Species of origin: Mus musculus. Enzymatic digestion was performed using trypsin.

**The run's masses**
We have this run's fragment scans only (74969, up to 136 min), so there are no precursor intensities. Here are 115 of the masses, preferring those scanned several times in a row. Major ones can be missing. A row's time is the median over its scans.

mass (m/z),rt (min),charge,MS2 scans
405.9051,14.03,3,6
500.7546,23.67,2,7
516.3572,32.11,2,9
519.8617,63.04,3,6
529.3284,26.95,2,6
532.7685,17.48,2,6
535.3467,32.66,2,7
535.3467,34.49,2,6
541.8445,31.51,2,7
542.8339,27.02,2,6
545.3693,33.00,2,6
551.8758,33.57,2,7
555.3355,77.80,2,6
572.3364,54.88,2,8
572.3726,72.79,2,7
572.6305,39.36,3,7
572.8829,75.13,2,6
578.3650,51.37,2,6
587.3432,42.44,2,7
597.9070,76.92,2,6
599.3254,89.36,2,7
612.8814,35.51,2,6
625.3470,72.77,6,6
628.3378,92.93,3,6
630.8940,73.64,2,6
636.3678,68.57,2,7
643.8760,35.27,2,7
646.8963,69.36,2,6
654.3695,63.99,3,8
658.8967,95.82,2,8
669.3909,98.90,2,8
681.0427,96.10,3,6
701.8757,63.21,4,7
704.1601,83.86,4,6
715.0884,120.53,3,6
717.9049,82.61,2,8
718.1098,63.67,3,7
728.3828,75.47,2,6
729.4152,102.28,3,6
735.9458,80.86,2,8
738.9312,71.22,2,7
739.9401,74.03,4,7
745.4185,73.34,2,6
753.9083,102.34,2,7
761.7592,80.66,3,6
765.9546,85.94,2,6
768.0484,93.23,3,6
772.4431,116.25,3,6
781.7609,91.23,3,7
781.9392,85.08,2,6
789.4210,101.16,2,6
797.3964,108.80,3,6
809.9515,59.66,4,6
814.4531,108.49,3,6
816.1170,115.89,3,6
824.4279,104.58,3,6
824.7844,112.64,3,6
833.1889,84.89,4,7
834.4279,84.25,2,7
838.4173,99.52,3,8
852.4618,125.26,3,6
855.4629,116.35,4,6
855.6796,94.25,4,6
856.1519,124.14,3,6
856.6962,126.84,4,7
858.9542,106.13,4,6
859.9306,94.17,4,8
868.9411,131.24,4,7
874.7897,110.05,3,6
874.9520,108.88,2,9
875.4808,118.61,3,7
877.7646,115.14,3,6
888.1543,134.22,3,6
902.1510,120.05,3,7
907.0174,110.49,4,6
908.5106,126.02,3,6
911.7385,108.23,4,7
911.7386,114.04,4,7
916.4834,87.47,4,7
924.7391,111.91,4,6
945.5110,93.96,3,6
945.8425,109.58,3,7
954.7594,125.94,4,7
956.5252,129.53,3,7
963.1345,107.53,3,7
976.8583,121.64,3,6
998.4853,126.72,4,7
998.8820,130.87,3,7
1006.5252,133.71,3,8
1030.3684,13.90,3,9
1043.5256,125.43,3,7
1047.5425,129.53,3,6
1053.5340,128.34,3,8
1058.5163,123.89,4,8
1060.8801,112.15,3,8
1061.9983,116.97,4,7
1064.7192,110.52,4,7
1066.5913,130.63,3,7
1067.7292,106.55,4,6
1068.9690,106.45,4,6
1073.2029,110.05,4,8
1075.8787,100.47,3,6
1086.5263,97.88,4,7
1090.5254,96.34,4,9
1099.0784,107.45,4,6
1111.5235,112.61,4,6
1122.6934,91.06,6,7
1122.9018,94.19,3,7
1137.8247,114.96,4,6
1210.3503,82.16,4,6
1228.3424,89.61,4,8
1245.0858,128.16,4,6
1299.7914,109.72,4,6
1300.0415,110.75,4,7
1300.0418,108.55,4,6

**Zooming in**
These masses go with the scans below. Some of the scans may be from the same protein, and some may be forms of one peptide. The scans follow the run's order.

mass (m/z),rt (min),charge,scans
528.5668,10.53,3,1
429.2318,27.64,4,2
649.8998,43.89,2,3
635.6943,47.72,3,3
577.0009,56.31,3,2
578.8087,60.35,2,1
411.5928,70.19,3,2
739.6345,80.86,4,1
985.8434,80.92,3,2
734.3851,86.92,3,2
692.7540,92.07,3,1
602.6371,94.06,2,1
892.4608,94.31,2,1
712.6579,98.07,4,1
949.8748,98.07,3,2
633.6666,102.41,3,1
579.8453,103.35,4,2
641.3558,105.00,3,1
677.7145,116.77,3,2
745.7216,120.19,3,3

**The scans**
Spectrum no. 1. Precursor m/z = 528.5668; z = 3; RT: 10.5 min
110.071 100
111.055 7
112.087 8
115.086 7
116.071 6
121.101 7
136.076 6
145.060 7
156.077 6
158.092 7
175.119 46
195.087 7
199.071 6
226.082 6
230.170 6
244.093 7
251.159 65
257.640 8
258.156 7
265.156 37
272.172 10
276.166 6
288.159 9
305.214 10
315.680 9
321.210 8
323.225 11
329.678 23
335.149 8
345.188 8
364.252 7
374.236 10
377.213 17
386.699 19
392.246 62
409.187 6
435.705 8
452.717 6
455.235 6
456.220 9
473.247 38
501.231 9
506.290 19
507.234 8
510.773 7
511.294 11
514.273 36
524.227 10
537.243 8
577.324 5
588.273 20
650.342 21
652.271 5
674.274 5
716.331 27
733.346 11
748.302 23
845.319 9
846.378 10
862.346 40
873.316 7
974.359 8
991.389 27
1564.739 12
Likeliest peptide: [+304.2071]-SHENC[+57.0215]DQSM[+15.9949]R (99%)
Protein: Serine/threonine-protein kinase 3 (Stk3, Q9JI10)
Ion assignments: 175.119 (y1); 409.187 (y3); 537.243 (y4); 652.271 (y5); 392.246 (b1); 265.156 (b2++); 329.678 (b3++); 386.699 (b4++); 524.227 (b6++); 158.092 (y1-NH3); 258.156 (y2-CH4SO); 345.188 (y3-CH4SO); 473.247 (y4-CH4SO); 588.273 (y5-CH4SO); 748.302 (y6-CH4SO); 862.346 (y7-CH4SO); 991.389 (y8-CH4SO); 511.294 (b2-H2O); 364.252 (a1); 507.234 (precursor-CH4SO+++); 110.071 (imm. H); 112.087 (imm. R-NH3); 305.214 (tag ion)

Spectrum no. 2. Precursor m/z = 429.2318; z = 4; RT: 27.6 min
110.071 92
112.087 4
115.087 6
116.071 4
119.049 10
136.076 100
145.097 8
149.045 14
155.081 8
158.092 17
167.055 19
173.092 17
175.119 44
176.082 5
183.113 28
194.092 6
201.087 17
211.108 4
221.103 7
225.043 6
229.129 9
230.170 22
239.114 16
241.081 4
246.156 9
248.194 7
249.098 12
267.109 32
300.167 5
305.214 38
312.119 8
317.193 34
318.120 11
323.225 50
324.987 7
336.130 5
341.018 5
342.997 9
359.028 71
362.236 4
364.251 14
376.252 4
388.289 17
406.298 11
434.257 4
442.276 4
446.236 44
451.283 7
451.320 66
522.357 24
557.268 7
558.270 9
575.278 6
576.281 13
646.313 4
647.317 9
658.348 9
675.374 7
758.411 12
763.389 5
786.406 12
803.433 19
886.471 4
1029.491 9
Likeliest peptide: [+304.2071]-HESQQDYAK[+304.2071] (99%)
Protein: Src substrate cortactin (Cttn, Q60598)
Ion assignments: 451.320 (y1); 522.357 (y2); 442.276 (b1); 658.348 (b3); 786.406 (b4); 1029.491 (b6); 758.411 (a4); 110.071 (imm. H); 136.076 (imm. Y); 305.214 (tag ion)

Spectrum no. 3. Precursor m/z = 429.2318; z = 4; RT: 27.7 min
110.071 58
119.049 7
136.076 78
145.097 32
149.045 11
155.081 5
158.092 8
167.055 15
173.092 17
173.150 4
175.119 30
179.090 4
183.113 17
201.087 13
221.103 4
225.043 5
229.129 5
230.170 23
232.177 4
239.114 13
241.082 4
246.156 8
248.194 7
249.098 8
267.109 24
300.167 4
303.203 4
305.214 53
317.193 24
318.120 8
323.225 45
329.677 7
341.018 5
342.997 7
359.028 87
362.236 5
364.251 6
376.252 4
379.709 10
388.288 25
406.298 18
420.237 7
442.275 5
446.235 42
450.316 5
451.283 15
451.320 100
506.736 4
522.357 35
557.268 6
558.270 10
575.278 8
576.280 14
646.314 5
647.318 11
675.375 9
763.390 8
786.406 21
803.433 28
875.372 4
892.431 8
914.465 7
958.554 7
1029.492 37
The same precursor as scan 2 and at about the same time. Recurring here: that scan's b1, b4, b6, y1 and y2.
Likeliest peptide: [+304.2071]-HESQQDYAK[+304.2071] (99%)
Protein: Src substrate cortactin (Cttn, Q60598)
Ion assignments: 451.320 (y1); 522.357 (y2); 442.275 (b1); 329.677 (b3++); 786.406 (b4); 914.465 (b5); 1029.492 (b6); 506.736 (b6-NH3++); 110.071 (imm. H); 136.076 (imm. Y); 305.214 (tag ion)

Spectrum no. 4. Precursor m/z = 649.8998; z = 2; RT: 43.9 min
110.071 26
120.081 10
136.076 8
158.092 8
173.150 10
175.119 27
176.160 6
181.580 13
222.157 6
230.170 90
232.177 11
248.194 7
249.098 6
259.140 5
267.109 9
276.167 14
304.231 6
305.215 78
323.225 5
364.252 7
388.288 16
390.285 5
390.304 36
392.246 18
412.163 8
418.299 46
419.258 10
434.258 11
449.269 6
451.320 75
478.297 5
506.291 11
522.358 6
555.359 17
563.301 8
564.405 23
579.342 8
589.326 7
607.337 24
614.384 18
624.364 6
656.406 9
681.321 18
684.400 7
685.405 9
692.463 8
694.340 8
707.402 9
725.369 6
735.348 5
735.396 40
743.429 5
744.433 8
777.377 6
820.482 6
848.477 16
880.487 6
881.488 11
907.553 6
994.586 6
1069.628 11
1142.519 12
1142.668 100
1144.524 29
Likeliest peptide: [+304.2071]-SGGTQLK[+304.2071] (99%)
Protein: Extracellular serine/threonine protein kinase FAM20C (Fam20c, Q5MJS3)
Ion assignments: 451.320 (y1); 564.405 (y2); 692.463 (y3); 907.553 (y6); 392.246 (b1); 449.269 (b2); 506.291 (b3); 607.337 (b4); 735.396 (b5); 848.477 (b6); 589.326 (b4-H2O); 364.252 (a1); 478.297 (a3); 579.342 (a4); 707.402 (a5); 820.482 (a6); 305.215 (tag ion)

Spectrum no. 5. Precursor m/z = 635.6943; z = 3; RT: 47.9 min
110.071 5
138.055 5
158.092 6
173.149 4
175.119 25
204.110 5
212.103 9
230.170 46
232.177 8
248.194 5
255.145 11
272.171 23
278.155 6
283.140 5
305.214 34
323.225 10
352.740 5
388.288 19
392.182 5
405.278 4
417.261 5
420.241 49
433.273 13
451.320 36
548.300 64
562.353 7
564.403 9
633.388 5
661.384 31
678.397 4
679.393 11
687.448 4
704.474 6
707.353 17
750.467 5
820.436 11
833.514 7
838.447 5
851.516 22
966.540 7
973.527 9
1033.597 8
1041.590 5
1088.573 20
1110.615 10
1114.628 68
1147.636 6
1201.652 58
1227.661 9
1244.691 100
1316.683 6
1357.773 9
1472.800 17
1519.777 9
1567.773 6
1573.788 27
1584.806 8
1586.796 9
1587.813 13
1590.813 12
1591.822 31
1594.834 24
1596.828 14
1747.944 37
Likeliest peptide: [+304.2071]-QDLPNAEEK[+304.2071]PR (99%)
Protein: Heat shock protein 105 kDa (Hsph1, Q61699)
Ion assignments: 175.119 (y1); 272.171 (y2); 704.474 (y3); 352.740 (y3++); 833.514 (y4); 417.261 (y4++); 1033.597 (y6); 1147.636 (y7); 1244.691 (y8); 1357.773 (y9); 679.393 (y9++); 1472.800 (y10); 433.273 (b1); 548.300 (b2); 661.384 (b3); 158.092 (y1-NH3); 255.145 (y2-NH3); 687.448 (y3-NH3); 1227.661 (y8-NH3); 405.278 (a1); 633.388 (a3); 283.140 (PNA internal); 973.527 (PNAEEK[+304.2071] internal); 305.214 (tag ion)

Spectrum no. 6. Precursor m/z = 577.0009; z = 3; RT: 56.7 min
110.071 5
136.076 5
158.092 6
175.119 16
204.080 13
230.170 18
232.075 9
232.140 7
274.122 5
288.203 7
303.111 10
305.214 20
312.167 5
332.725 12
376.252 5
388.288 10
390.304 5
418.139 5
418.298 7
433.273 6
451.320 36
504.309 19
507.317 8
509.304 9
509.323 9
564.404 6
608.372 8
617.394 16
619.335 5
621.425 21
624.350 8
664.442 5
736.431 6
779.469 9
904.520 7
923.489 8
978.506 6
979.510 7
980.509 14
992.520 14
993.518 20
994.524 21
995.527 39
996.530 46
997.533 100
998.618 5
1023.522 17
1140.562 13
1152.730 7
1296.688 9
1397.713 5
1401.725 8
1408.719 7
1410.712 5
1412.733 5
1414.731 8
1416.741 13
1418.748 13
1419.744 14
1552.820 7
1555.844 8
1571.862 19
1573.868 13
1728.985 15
Likeliest peptide: [+304.2071]-GFVQVDDGRK[+304.2071] (90%)
Protein: Arginine--tRNA ligase, cytoplasmic (Rars1, Q9D0I9)
Ion assignments: 451.320 (y1); 664.442 (y3); 332.725 (y3++); 779.469 (y4); 509.304 (b2); 608.372 (b3); 736.431 (b4); 1728.985 (precursor); 305.214 (tag ion)

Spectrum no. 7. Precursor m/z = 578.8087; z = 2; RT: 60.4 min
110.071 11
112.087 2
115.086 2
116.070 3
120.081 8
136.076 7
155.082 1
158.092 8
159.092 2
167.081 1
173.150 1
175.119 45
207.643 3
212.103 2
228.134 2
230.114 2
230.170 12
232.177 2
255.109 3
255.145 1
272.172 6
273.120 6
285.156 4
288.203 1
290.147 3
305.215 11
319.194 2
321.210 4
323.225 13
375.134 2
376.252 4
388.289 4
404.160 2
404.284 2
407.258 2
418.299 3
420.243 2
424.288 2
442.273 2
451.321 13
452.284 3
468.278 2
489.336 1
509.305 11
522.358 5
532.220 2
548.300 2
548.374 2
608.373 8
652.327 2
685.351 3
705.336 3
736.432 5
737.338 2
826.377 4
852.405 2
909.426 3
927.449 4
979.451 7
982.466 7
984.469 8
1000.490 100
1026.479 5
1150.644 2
Likeliest peptide: [+304.2071]-FGVQMDR (99%)
Protein: Src substrate cortactin (Cttn, Q60598)
Ion assignments: 175.119 (y1); 290.147 (y2); 705.336 (y6); 452.284 (b1); 509.305 (b2); 608.373 (b3); 736.432 (b4); 158.092 (y1-NH3); 273.120 (y2-NH3); 404.160 (y3-NH3); 532.220 (y4-NH3); 424.288 (a1); 285.156 (GVQ internal); 375.134 (QMD internal); 112.087 (imm. R-NH3); 120.081 (imm. F); 305.215 (tag ion)

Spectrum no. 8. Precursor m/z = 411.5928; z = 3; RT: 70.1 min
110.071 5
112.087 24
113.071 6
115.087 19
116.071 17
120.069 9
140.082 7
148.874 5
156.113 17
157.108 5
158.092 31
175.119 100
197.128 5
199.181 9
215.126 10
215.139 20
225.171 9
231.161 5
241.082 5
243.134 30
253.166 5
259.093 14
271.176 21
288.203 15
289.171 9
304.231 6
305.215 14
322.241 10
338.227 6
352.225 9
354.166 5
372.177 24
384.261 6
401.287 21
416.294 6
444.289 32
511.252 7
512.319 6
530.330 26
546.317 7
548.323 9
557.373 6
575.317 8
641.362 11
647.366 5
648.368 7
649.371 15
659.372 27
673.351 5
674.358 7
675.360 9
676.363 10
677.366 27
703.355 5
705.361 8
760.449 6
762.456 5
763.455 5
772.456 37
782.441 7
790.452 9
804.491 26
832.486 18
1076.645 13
Likeliest peptide: [+304.2071]-RLEELLR (95%)
Protein: Exosome RNA helicase MTR4 (Mtrex, Q9CZU3)
Ion assignments: 175.119 (y1); 288.203 (y2); 401.287 (y3); 530.330 (y4); 659.372 (y5); 772.456 (y6); 231.161 (b1++); 352.225 (b3++); 832.486 (b4); 157.108 (y1-H2O); 158.092 (y1-NH3); 271.176 (y2-NH3); 384.261 (y3-NH3); 512.319 (y4-H2O); 641.362 (y5-H2O); 557.373 (b2-NH3); 804.491 (a4); 354.166 (LEE-H2O internal); 372.177 (LEE internal); 112.087 (imm. R-NH3); 305.215 (tag ion)

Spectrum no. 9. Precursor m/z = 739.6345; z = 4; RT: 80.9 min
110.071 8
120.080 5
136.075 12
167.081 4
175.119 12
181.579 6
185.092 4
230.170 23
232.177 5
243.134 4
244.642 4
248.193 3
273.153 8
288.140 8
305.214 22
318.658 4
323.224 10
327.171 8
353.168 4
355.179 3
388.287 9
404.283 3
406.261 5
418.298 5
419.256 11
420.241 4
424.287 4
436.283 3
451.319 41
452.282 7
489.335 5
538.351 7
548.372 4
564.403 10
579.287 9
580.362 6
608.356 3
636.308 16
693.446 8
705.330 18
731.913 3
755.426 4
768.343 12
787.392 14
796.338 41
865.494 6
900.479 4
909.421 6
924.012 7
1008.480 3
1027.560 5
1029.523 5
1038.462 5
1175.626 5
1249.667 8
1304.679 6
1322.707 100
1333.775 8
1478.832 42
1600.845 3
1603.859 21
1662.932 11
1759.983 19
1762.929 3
Likeliest peptide: [+304.2071]-NC[+57.0215]GC[+57.0215]LEASPSLEQLREENLK[+304.2071] (98%)
Protein: Arginine--tRNA ligase, cytoplasmic (Rars1, Q9D0I9)
Ion assignments: 451.319 (y1); 564.403 (y2); 1333.775 (y8); 731.913 (y9++); 1662.932 (y11); 1759.983 (y12); 924.012 (y13++); 419.256 (b1); 579.287 (b2); 636.308 (b3); 796.338 (b4); 909.421 (b5); 1038.462 (b6); 768.343 (a4); 305.214 (tag ion)
Likely co-fragmented peptide: [+304.2071]-FYGDLEK[+304.2071] [z=2] - 580.362 (y2); 693.446 (y3); 787.392 (b4); 865.494 (y5); 900.479 (b5); 1029.523 (b6)

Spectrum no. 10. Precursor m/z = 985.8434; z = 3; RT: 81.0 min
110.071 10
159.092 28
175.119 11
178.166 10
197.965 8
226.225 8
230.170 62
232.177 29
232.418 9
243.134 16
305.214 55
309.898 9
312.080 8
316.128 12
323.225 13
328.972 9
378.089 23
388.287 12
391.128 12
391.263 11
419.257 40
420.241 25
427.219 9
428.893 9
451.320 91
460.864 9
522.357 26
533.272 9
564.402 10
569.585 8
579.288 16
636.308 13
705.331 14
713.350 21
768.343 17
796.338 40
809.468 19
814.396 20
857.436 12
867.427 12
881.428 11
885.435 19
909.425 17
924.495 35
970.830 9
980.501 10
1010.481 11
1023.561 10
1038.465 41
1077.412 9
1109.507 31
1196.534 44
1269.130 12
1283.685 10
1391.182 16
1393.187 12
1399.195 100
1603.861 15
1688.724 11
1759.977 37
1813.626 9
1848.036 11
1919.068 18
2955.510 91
The same neutral mass as scan 9, at another charge and at about the same time. Shared peaks include that scan's b2, b3, b4, b5, b6, y1, y2 and y12.
Likeliest peptide: [+304.2071]-NC[+57.0215]GC[+57.0215]LEASPSLEQLREENLK[+304.2071] (99%)
Protein: Arginine--tRNA ligase, cytoplasmic (Rars1, Q9D0I9)
Ion assignments: 451.320 (y1); 564.402 (y2); 1759.977 (y12); 1269.130 (y19++); 419.257 (b1); 579.288 (b2); 636.308 (b3); 796.338 (b4); 909.425 (b5); 1038.465 (b6); 1109.507 (b7); 1196.534 (b8); 391.263 (a1); 768.343 (a4); 881.428 (a5); 2955.510 (precursor); 378.089 (C[+57.0215]GC[+57.0215] internal); 427.219 (PSLE internal); 305.214 (tag ion)

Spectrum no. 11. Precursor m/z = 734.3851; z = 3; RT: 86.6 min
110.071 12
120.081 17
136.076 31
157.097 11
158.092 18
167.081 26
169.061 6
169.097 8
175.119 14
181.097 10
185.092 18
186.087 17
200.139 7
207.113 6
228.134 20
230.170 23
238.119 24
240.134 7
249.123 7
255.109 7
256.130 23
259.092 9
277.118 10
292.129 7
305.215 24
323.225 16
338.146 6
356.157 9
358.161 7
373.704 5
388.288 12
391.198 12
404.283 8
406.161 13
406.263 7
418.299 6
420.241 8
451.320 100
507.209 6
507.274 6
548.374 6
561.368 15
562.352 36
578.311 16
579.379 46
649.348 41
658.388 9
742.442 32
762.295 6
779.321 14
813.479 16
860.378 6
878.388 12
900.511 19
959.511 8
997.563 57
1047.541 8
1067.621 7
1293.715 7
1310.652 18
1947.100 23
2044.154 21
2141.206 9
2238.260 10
Likeliest peptide: NASTFEEVVQVPSAYQK[+304.2071] (99%)
Protein: Src substrate cortactin (Cttn, Q60598)
Ion assignments: 451.320 (y1); 579.379 (y2); 742.442 (y3); 813.479 (y4); 900.511 (y5); 997.563 (y6); 186.087 (b2); 779.321 (b7); 878.388 (b8); 561.368 (y2-H2O); 562.352 (y2-NH3); 169.061 (b2-NH3); 255.109 (b3-H2O); 356.157 (b4-H2O); 762.295 (b7-NH3); 860.378 (b8-H2O); 158.092 (a2); 157.097 (PS-CO internal); 167.081 (PS-H2O internal); 185.092 (PS internal); 200.139 (VQ-CO internal); 228.134 (VQ internal); 238.119 (PSA-H2O internal); 249.123 (TF internal); 256.130 (PSA internal); 259.092 (EE internal); 277.118 (FE internal); 292.129 (YQ internal); 358.161 (EEV internal); 406.161 (FEE internal); 507.209 (TFEE internal); 120.081 (imm. F); 136.076 (imm. Y); 305.215 (tag ion)

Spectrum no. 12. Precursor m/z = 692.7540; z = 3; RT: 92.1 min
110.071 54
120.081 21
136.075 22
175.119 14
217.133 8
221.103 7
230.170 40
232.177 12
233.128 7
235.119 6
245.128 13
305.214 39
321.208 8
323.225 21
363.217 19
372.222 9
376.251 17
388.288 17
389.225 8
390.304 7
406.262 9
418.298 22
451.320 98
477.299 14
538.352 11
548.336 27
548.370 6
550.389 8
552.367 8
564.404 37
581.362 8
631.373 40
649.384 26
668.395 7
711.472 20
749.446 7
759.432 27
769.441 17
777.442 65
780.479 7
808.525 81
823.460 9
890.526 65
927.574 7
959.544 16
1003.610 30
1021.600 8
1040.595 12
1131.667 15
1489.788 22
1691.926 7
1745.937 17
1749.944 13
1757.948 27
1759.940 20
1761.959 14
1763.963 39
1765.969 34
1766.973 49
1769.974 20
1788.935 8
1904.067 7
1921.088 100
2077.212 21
Likeliest peptide: [+304.2071]-ATATQLLQHPFIK[+304.2071] (99%)
Protein: Serine/threonine-protein kinase 3 (Stk3, Q9JI10)
Ion assignments: 451.320 (y1); 564.404 (y2); 711.472 (y3); 808.525 (y4); 376.251 (b1); 477.299 (b2); 548.336 (b3); 649.384 (b4); 777.442 (b5); 890.526 (b6); 1003.610 (b7); 1131.667 (b8); 631.373 (b4-H2O); 759.432 (b5-H2O); 749.446 (a5); 217.133 (PF-CO internal); 235.119 (HP internal); 245.128 (PF internal); 110.071 (imm. H); 120.081 (imm. F); 305.214 (tag ion)

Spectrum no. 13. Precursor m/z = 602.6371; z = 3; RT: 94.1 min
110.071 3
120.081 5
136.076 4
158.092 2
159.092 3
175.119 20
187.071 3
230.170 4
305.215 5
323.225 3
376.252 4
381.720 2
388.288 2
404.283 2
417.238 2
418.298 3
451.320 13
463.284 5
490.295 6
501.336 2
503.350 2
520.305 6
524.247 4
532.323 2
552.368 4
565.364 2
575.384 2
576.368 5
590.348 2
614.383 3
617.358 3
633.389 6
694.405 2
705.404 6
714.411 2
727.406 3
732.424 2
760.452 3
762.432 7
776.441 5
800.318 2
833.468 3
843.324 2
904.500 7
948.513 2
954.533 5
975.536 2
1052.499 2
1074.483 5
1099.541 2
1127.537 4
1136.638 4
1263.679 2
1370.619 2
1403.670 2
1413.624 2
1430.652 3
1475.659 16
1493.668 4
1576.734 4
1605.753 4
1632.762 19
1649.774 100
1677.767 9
Likeliest peptide: [+304.2071]-AGGIETIANEFSDR with a sodium ion in place of a proton (+21.982 Da) (unlocalised) (40%)
Protein: Heat shock protein 105 kDa (Hsph1, Q61699), if the peptide is right
Ion assignments: 175.119 (y1); 524.247 (y4); 1074.483 (y9); 1430.652 (y13); 376.252 (b1); 490.295 (b3); 732.424 (b5); 833.468 (b6); 158.092 (y1-NH3); 843.324 (y7-NH3); 1413.624 (y13-NH3); 714.411 (b5-H2O); 120.081 (imm. F); 305.215 (tag ion)

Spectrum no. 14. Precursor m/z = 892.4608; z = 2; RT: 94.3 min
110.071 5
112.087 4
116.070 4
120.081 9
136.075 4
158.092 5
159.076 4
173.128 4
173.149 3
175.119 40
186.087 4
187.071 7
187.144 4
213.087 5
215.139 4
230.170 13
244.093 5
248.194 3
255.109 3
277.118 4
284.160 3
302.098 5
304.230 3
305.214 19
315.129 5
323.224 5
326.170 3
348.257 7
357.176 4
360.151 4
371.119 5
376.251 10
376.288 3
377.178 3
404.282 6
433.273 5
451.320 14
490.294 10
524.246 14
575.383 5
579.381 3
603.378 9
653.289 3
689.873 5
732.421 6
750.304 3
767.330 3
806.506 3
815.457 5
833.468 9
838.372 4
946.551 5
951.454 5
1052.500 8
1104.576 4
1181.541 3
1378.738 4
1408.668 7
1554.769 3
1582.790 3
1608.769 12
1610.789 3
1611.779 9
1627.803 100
Likeliest peptide: [+304.2071]-AGGIETIANEFSDR (99%)
Protein: Heat shock protein 105 kDa (Hsph1, Q61699)
Ion assignments: 175.119 (y1); 377.178 (y3); 524.246 (y4); 653.289 (y5); 767.330 (y6); 838.372 (y7); 951.454 (y8); 1052.500 (y9); 1181.541 (y10); 1408.668 (y13); 376.251 (b1); 433.273 (b2); 490.294 (b3); 603.378 (b4); 732.421 (b5); 833.468 (b6); 946.551 (b7); 158.092 (y1-NH3); 360.151 (y3-NH3); 750.304 (y6-NH3); 815.457 (b6-H2O); 348.257 (a1); 575.383 (a4); 315.129 (ANE internal); 357.176 (GGIE internal); 112.087 (imm. R-NH3); 120.081 (imm. F); 305.214 (tag ion)

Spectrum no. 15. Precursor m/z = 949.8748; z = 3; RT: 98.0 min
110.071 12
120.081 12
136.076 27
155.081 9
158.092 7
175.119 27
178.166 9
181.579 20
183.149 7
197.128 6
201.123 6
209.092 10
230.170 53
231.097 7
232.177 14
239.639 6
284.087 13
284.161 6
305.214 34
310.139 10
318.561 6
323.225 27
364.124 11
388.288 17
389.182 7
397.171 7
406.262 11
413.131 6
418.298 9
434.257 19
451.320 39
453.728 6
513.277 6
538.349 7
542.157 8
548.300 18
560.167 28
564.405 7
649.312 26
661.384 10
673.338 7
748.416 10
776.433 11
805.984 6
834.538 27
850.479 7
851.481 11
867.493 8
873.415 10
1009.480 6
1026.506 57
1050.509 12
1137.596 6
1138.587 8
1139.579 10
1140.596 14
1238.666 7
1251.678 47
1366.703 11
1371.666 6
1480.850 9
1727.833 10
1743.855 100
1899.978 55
Likeliest peptide: [+304.2071]-ENLSYDLVPMK[+304.2071]N[+0.9840]GGVGIK[+304.2071] (90%)
Protein: Heat shock protein 105 kDa (Hsph1, Q61699)
Ion assignments: 451.320 (y1); 564.405 (y2); 834.538 (y6); 434.257 (b1); 548.300 (b2); 661.384 (b3); 748.416 (b4); 1026.506 (b6); 1238.666 (b8); 1009.480 (b6-NH3); 406.262 (a1); 776.433 (PMK[+304.2071]N[+0.9840] internal); 136.076 (imm. Y); 305.214 (tag ion)

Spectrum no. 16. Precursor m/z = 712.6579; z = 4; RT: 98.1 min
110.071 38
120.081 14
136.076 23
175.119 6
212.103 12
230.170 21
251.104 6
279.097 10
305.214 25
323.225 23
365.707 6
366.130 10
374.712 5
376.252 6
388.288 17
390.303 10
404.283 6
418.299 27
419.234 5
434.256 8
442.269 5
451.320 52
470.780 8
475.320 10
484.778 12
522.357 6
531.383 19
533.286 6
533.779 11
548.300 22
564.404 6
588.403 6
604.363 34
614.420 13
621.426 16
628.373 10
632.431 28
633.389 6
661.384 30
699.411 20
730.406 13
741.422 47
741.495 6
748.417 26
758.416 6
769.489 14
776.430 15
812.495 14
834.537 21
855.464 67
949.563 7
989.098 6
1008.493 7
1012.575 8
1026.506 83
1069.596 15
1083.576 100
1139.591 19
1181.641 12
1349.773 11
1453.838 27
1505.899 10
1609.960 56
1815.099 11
Same neutral mass as scan 15, in a different charge state and at about the same time. Shared peaks include that scan's b1, b2, b3, b4, b6, y1, y2 and y6.
Likeliest peptide: [+304.2071]-ENLSYDLVPMK[+304.2071]N[+0.9840]GGVGIK[+304.2071] (99%)
Protein: Heat shock protein 105 kDa (Hsph1, Q61699)
Ion assignments: 451.320 (y1); 564.404 (y2); 621.426 (y3); 834.537 (y6); 949.563 (y7); 1609.960 (y10); 434.256 (b1); 548.300 (b2); 661.384 (b3); 748.417 (b4); 1026.506 (b6); 1139.591 (b7); 730.406 (b4-H2O); 1008.493 (b6-H2O); 633.389 (a3); 366.130 (SYD internal); 776.430 (PMK[+304.2071]N[+0.9840] internal); 136.076 (imm. Y); 305.214 (tag ion)

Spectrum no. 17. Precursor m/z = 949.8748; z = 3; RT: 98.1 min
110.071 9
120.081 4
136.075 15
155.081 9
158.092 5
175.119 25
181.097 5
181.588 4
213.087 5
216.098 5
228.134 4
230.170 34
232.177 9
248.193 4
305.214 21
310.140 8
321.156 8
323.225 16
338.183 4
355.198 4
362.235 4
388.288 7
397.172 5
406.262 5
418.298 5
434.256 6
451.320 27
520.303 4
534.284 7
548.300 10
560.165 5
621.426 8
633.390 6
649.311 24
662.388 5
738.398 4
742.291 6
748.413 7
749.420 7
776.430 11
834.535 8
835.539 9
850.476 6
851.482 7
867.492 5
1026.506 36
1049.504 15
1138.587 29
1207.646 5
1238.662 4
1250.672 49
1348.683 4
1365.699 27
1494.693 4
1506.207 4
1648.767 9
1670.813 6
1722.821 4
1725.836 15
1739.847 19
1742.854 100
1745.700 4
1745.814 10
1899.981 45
Same precursor as scan 15 and at about the same time. Shared peaks include that scan's b1, b2, b4, b6, b8, y1 and y6.
Likeliest peptide: [+304.2071]-ENLSYDLVPMK[+304.2071]N[+0.9840]GGVGIK[+304.2071] (75%)
Protein: Heat shock protein 105 kDa (Hsph1, Q61699), if the peptide is right
Ion assignments: 451.320 (y1); 621.426 (y3); 834.535 (y6); 434.256 (b1); 548.300 (b2); 748.413 (b4); 1026.506 (b6); 1238.662 (b8); 406.262 (a1); 520.303 (a2); 633.390 (a3); 136.075 (imm. Y); 305.214 (tag ion); 835.539 (y6 isotope)

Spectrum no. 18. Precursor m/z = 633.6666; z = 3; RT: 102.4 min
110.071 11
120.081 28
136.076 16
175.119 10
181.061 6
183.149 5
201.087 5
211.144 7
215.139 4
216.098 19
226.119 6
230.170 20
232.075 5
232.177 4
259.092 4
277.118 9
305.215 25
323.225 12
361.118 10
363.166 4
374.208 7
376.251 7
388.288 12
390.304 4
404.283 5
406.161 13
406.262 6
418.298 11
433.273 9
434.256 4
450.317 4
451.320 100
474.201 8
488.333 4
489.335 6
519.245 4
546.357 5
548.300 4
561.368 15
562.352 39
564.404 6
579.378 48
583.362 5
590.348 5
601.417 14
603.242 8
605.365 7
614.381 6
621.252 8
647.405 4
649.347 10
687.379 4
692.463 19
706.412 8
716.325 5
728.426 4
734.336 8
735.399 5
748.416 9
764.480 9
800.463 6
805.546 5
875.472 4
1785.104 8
Likeliest peptide: SQFEELC[+57.0215]AELLQK[+304.2071] (99%)
Protein: Heat shock protein 105 kDa (Hsph1, Q61699)
Ion assignments: 451.320 (y1); 579.378 (y2); 692.463 (y3); 805.546 (y4); 216.098 (b2); 363.166 (b3); 621.252 (b5); 734.336 (b6); 561.368 (y2-H2O); 562.352 (y2-NH3); 474.201 (b4-H2O); 603.242 (b5-H2O); 716.325 (b6-H2O); 201.087 (AE internal); 232.075 (C[+57.0215]A internal); 259.092 (EE internal); 277.118 (FE internal); 361.118 (C[+57.0215]AE internal); 406.161 (FEE internal); 519.245 (FEEL internal); 120.081 (imm. F); 305.215 (tag ion)

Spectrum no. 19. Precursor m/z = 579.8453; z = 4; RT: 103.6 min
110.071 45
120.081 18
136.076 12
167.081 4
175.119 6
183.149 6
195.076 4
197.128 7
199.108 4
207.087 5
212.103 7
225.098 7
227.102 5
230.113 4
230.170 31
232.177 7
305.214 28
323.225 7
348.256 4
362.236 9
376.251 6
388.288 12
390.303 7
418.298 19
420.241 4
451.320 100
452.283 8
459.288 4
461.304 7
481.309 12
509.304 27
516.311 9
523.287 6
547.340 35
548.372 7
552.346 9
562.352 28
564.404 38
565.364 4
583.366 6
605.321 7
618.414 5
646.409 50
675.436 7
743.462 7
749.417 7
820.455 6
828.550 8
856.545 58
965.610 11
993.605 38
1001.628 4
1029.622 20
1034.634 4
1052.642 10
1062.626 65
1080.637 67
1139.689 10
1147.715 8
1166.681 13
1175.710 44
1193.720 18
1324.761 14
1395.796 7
Likeliest peptide: [+304.2071]-IEVPLHSLMAQTQLK[+304.2071] (99%)
Protein: Heat shock protein 105 kDa (Hsph1, Q61699)
Ion assignments: 451.320 (y1); 564.404 (y2); 418.298 (b1); 547.340 (b2); 646.409 (b3); 743.462 (b4); 856.545 (b5); 993.605 (b6); 1080.637 (b7); 1193.720 (b8); 1324.761 (b9); 1395.796 (b10); 675.436 (y3-NH3); 452.283 (y5-H2O++); 1062.626 (b7-H2O); 1175.710 (b8-H2O); 390.303 (a1); 618.414 (a3); 828.550 (a5); 965.610 (a6); 1052.642 (a7); 197.128 (VP internal); 207.087 (HS-H2O internal); 212.103 (QT-H2O internal); 225.098 (HS internal); 230.113 (QT internal); 110.071 (imm. H); 305.214 (tag ion)

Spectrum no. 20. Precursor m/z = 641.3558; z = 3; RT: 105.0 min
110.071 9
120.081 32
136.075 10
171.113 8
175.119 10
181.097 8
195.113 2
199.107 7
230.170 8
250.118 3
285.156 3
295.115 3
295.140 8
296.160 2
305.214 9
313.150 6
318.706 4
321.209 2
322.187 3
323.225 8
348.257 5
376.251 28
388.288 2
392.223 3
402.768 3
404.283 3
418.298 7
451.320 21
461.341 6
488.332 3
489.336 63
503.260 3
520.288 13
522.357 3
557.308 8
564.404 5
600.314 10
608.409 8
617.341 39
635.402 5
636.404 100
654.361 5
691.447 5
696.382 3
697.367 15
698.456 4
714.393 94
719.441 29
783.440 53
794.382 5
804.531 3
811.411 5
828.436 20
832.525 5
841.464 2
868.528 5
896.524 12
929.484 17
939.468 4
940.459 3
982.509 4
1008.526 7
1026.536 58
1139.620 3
Likeliest peptide: [+304.2071]-AIFM[+15.9949]IPTNPPPTFR (99%)
Protein: Serine/threonine-protein kinase 3 (Stk3, Q9JI10) (or a close relative)
Ion assignments: 175.119 (y1); 322.187 (y2); 520.288 (y4); 617.341 (y5); 714.393 (y6); 828.436 (y7); 929.484 (y8); 1026.536 (y9); 1139.620 (y10); 376.251 (b1); 489.336 (b2); 636.404 (b3); 783.440 (b4); 896.524 (b5); 503.260 (y4-NH3); 600.314 (y5-NH3); 696.382 (y6-H2O); 697.367 (y6-NH3); 811.411 (y7-NH3); 1008.526 (y9-H2O); 719.441 (b4-CH4SO); 832.525 (b5-CH4SO); 348.257 (a1); 461.341 (a2); 608.409 (a3); 868.528 (a5); 171.113 (PT-CO internal); 181.097 (PT-H2O internal); 195.113 (PP internal); 199.107 (PT internal); 295.140 (PTN-H2O internal); 296.160 (PPT internal); 313.150 (PTN internal); 120.081 (imm. F); 305.214 (tag ion)

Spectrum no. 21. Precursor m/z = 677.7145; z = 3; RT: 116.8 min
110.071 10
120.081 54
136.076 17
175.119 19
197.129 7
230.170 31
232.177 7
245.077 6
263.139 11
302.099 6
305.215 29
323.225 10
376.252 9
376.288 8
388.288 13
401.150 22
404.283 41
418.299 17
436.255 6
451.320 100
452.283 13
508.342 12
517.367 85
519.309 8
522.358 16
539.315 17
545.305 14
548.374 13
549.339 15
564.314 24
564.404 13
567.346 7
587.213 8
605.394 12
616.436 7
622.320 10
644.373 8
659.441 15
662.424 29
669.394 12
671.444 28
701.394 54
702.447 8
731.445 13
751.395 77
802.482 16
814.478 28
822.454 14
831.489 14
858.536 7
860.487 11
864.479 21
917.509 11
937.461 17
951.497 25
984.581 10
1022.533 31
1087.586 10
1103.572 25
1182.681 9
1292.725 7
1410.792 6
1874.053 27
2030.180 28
Likeliest peptide: [+304.2071]-MLLC[+57.0215]EAVAAVM[+15.9949]AK[+304.2071] (99%)
Protein: Arginine--tRNA ligase, cytoplasmic (Rars1, Q9D0I9)
Ion assignments: 451.320 (y1); 522.358 (y2); 669.394 (y3); 436.255 (b1); 549.339 (b2); 662.424 (b3); 822.454 (b4); 951.497 (b5); 1022.533 (b6); 605.394 (y3-CH4SO); 305.215 (tag ion)

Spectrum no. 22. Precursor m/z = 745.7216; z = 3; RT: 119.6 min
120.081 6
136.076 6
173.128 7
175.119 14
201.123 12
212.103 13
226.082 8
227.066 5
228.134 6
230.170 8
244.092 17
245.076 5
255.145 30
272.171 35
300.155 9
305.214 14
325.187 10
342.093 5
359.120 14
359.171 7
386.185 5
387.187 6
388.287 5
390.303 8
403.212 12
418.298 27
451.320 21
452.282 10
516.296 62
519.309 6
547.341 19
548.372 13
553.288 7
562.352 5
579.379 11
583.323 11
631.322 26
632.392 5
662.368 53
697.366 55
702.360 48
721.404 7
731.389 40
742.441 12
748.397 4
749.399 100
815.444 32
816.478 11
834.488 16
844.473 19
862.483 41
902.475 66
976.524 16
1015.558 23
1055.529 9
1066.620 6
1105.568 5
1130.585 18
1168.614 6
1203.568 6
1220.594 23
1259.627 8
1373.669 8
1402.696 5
Likeliest peptide: [+304.2071]-IEDSINEDLSLADLMPR (99%)
Protein: Exosome RNA helicase MTR4 (Mtrex, Q9CZU3)
Ion assignments: 175.119 (y1); 272.171 (y2); 403.212 (y3); 516.296 (y4); 631.322 (y5); 702.360 (y6); 815.444 (y7); 902.475 (y8); 1015.558 (y9); 1130.585 (y10); 1259.627 (y11); 1373.669 (y12); 418.298 (b1); 547.341 (b2); 662.368 (b3); 749.399 (b4); 862.483 (b5); 976.524 (b6); 1105.568 (b7); 1220.594 (b8); 255.145 (y2-NH3); 386.185 (y3-NH3); 731.389 (b4-H2O); 844.473 (b5-H2O); 1203.568 (b8-NH3); 1402.696 (b10-H2O); 390.303 (a1); 721.404 (a4); 834.488 (a5); 173.128 (SI-CO internal); 201.123 (SI internal); 226.082 (NE-H2O internal); 227.066 (ED-H2O internal); 228.134 (IN internal); 244.092 (NE internal); 245.076 (ED internal); 300.155 (LAD internal); 359.120 (NED internal); 387.187 (SLAD internal); 305.214 (tag ion)

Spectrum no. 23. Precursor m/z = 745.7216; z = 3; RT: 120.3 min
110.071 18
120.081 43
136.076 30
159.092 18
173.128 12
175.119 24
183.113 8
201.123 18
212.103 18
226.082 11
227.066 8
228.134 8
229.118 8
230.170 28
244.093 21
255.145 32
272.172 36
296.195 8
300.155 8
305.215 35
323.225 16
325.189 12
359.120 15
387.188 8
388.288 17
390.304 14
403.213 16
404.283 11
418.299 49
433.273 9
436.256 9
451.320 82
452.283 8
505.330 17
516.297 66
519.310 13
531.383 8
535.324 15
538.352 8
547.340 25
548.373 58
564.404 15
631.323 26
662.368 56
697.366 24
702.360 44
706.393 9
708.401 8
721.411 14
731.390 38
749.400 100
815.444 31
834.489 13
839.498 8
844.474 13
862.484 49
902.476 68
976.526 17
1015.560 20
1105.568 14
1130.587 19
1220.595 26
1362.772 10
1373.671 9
The same precursor as scan 22. Shared peaks include that scan's y4, y5, y6, y7, y8, y9, y10 and y12.
Likeliest peptide: [+304.2071]-IEDSINEDLSLADLMPR (99%)
Protein: Exosome RNA helicase MTR4 (Mtrex, Q9CZU3)
Ion assignments: 175.119 (y1); 272.172 (y2); 403.213 (y3); 516.297 (y4); 631.323 (y5); 702.360 (y6); 815.444 (y7); 902.476 (y8); 1015.560 (y9); 1130.587 (y10); 1373.671 (y12); 418.299 (b1); 547.340 (b2); 662.368 (b3); 749.400 (b4); 862.484 (b5); 976.526 (b6); 1105.568 (b7); 1220.595 (b8); 255.145 (y2-NH3); 731.390 (b4-H2O); 844.474 (b5-H2O); 390.304 (a1); 834.489 (a5); 173.128 (SI-CO internal); 183.113 (SI-H2O internal); 201.123 (SI internal); 226.082 (NE-H2O internal); 228.134 (IN internal); 229.118 (DL internal); 244.093 (NE internal); 300.155 (LAD internal); 359.120 (NED internal); 387.188 (SLAD internal); 305.215 (tag ion)

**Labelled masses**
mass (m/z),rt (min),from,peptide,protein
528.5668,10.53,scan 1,[+304.2071]-SHENC[+57.0215]DQSM[+15.9949]R,Stk3
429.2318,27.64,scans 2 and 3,[+304.2071]-HESQQDYAK[+304.2071],Cttn
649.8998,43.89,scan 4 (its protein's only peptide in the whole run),[+304.2071]-SGGTQLK[+304.2071],Fam20c (rests on one peptide)
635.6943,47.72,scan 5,[+304.2071]-QDLPNAEEK[+304.2071]PR,Hsph1
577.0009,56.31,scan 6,[+304.2071]-GFVQVDDGRK[+304.2071],Rars1
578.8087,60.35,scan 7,[+304.2071]-FGVQMDR,Cttn
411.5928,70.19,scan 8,[+304.2071]-RLEELLR,Mtrex
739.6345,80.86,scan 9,[+304.2071]-NC[+57.0215]GC[+57.0215]LEASPSLEQLREENLK[+304.2071],Rars1
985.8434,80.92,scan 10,[+304.2071]-NC[+57.0215]GC[+57.0215]LEASPSLEQLREENLK[+304.2071],Rars1
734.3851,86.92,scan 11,NASTFEEVVQVPSAYQK[+304.2071],Cttn
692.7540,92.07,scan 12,[+304.2071]-ATATQLLQHPFIK[+304.2071],Stk3
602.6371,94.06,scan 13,[+304.2071]-AGGIETIANEFSDR with a sodium ion in place of a proton (+21.982 Da) (unlocalised) (only a guess),"Hsph1, if the peptide is right"
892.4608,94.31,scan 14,[+304.2071]-AGGIETIANEFSDR,Hsph1
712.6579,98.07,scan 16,[+304.2071]-ENLSYDLVPMK[+304.2071]N[+0.9840]GGVGIK[+304.2071],Hsph1
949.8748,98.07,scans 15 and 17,[+304.2071]-ENLSYDLVPMK[+304.2071]N[+0.9840]GGVGIK[+304.2071],Hsph1
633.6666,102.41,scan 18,SQFEELC[+57.0215]AELLQK[+304.2071],Hsph1
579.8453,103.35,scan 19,[+304.2071]-IEVPLHSLMAQTQLK[+304.2071],Hsph1
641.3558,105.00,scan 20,[+304.2071]-AIFM[+15.9949]IPTNPPPTFR,Stk3 (or a close relative)
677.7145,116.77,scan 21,[+304.2071]-MLLC[+57.0215]EAVAAVM[+15.9949]AK[+304.2071],Rars1
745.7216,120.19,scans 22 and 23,[+304.2071]-IEDSINEDLSLADLMPR,Mtrex

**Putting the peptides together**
- Scans 1, 12 and 20: 3 peptides of Serine/threonine-protein kinase 3 (Stk3, Q9JI10). These scans cover residues 229-242, 267-279 and 412-421 of its 497 residues. 1 of the peptides could also come from a close relative.
- Scans 2, 3, 7 and 11: 3 peptides of Src substrate cortactin (Cttn, Q60598). These scans cover residues 125-131, 296-304 and 320-336 of its 546 residues.
- Scans 5, 14, 15, 16, 18 and 19: 5 peptides of Heat shock protein 105 kDa (Hsph1, Q61699). These scans cover residues 20-33, 85-102, 186-196 and 304-331 of its 858 residues. Scans 13 and 17 may belong here too.
- Scans 6, 9, 10 and 21: 3 peptides of Arginine--tRNA ligase, cytoplasmic (Rars1, Q9D0I9). These scans cover residues 31-50, 353-362 and 635-647 of its 660 residues.
- Scans 8, 22 and 23: 2 peptides of Exosome RNA helicase MTR4 (Mtrex, Q9CZU3). These scans cover residues 80-96 and 997-1003 of its 1040 residues.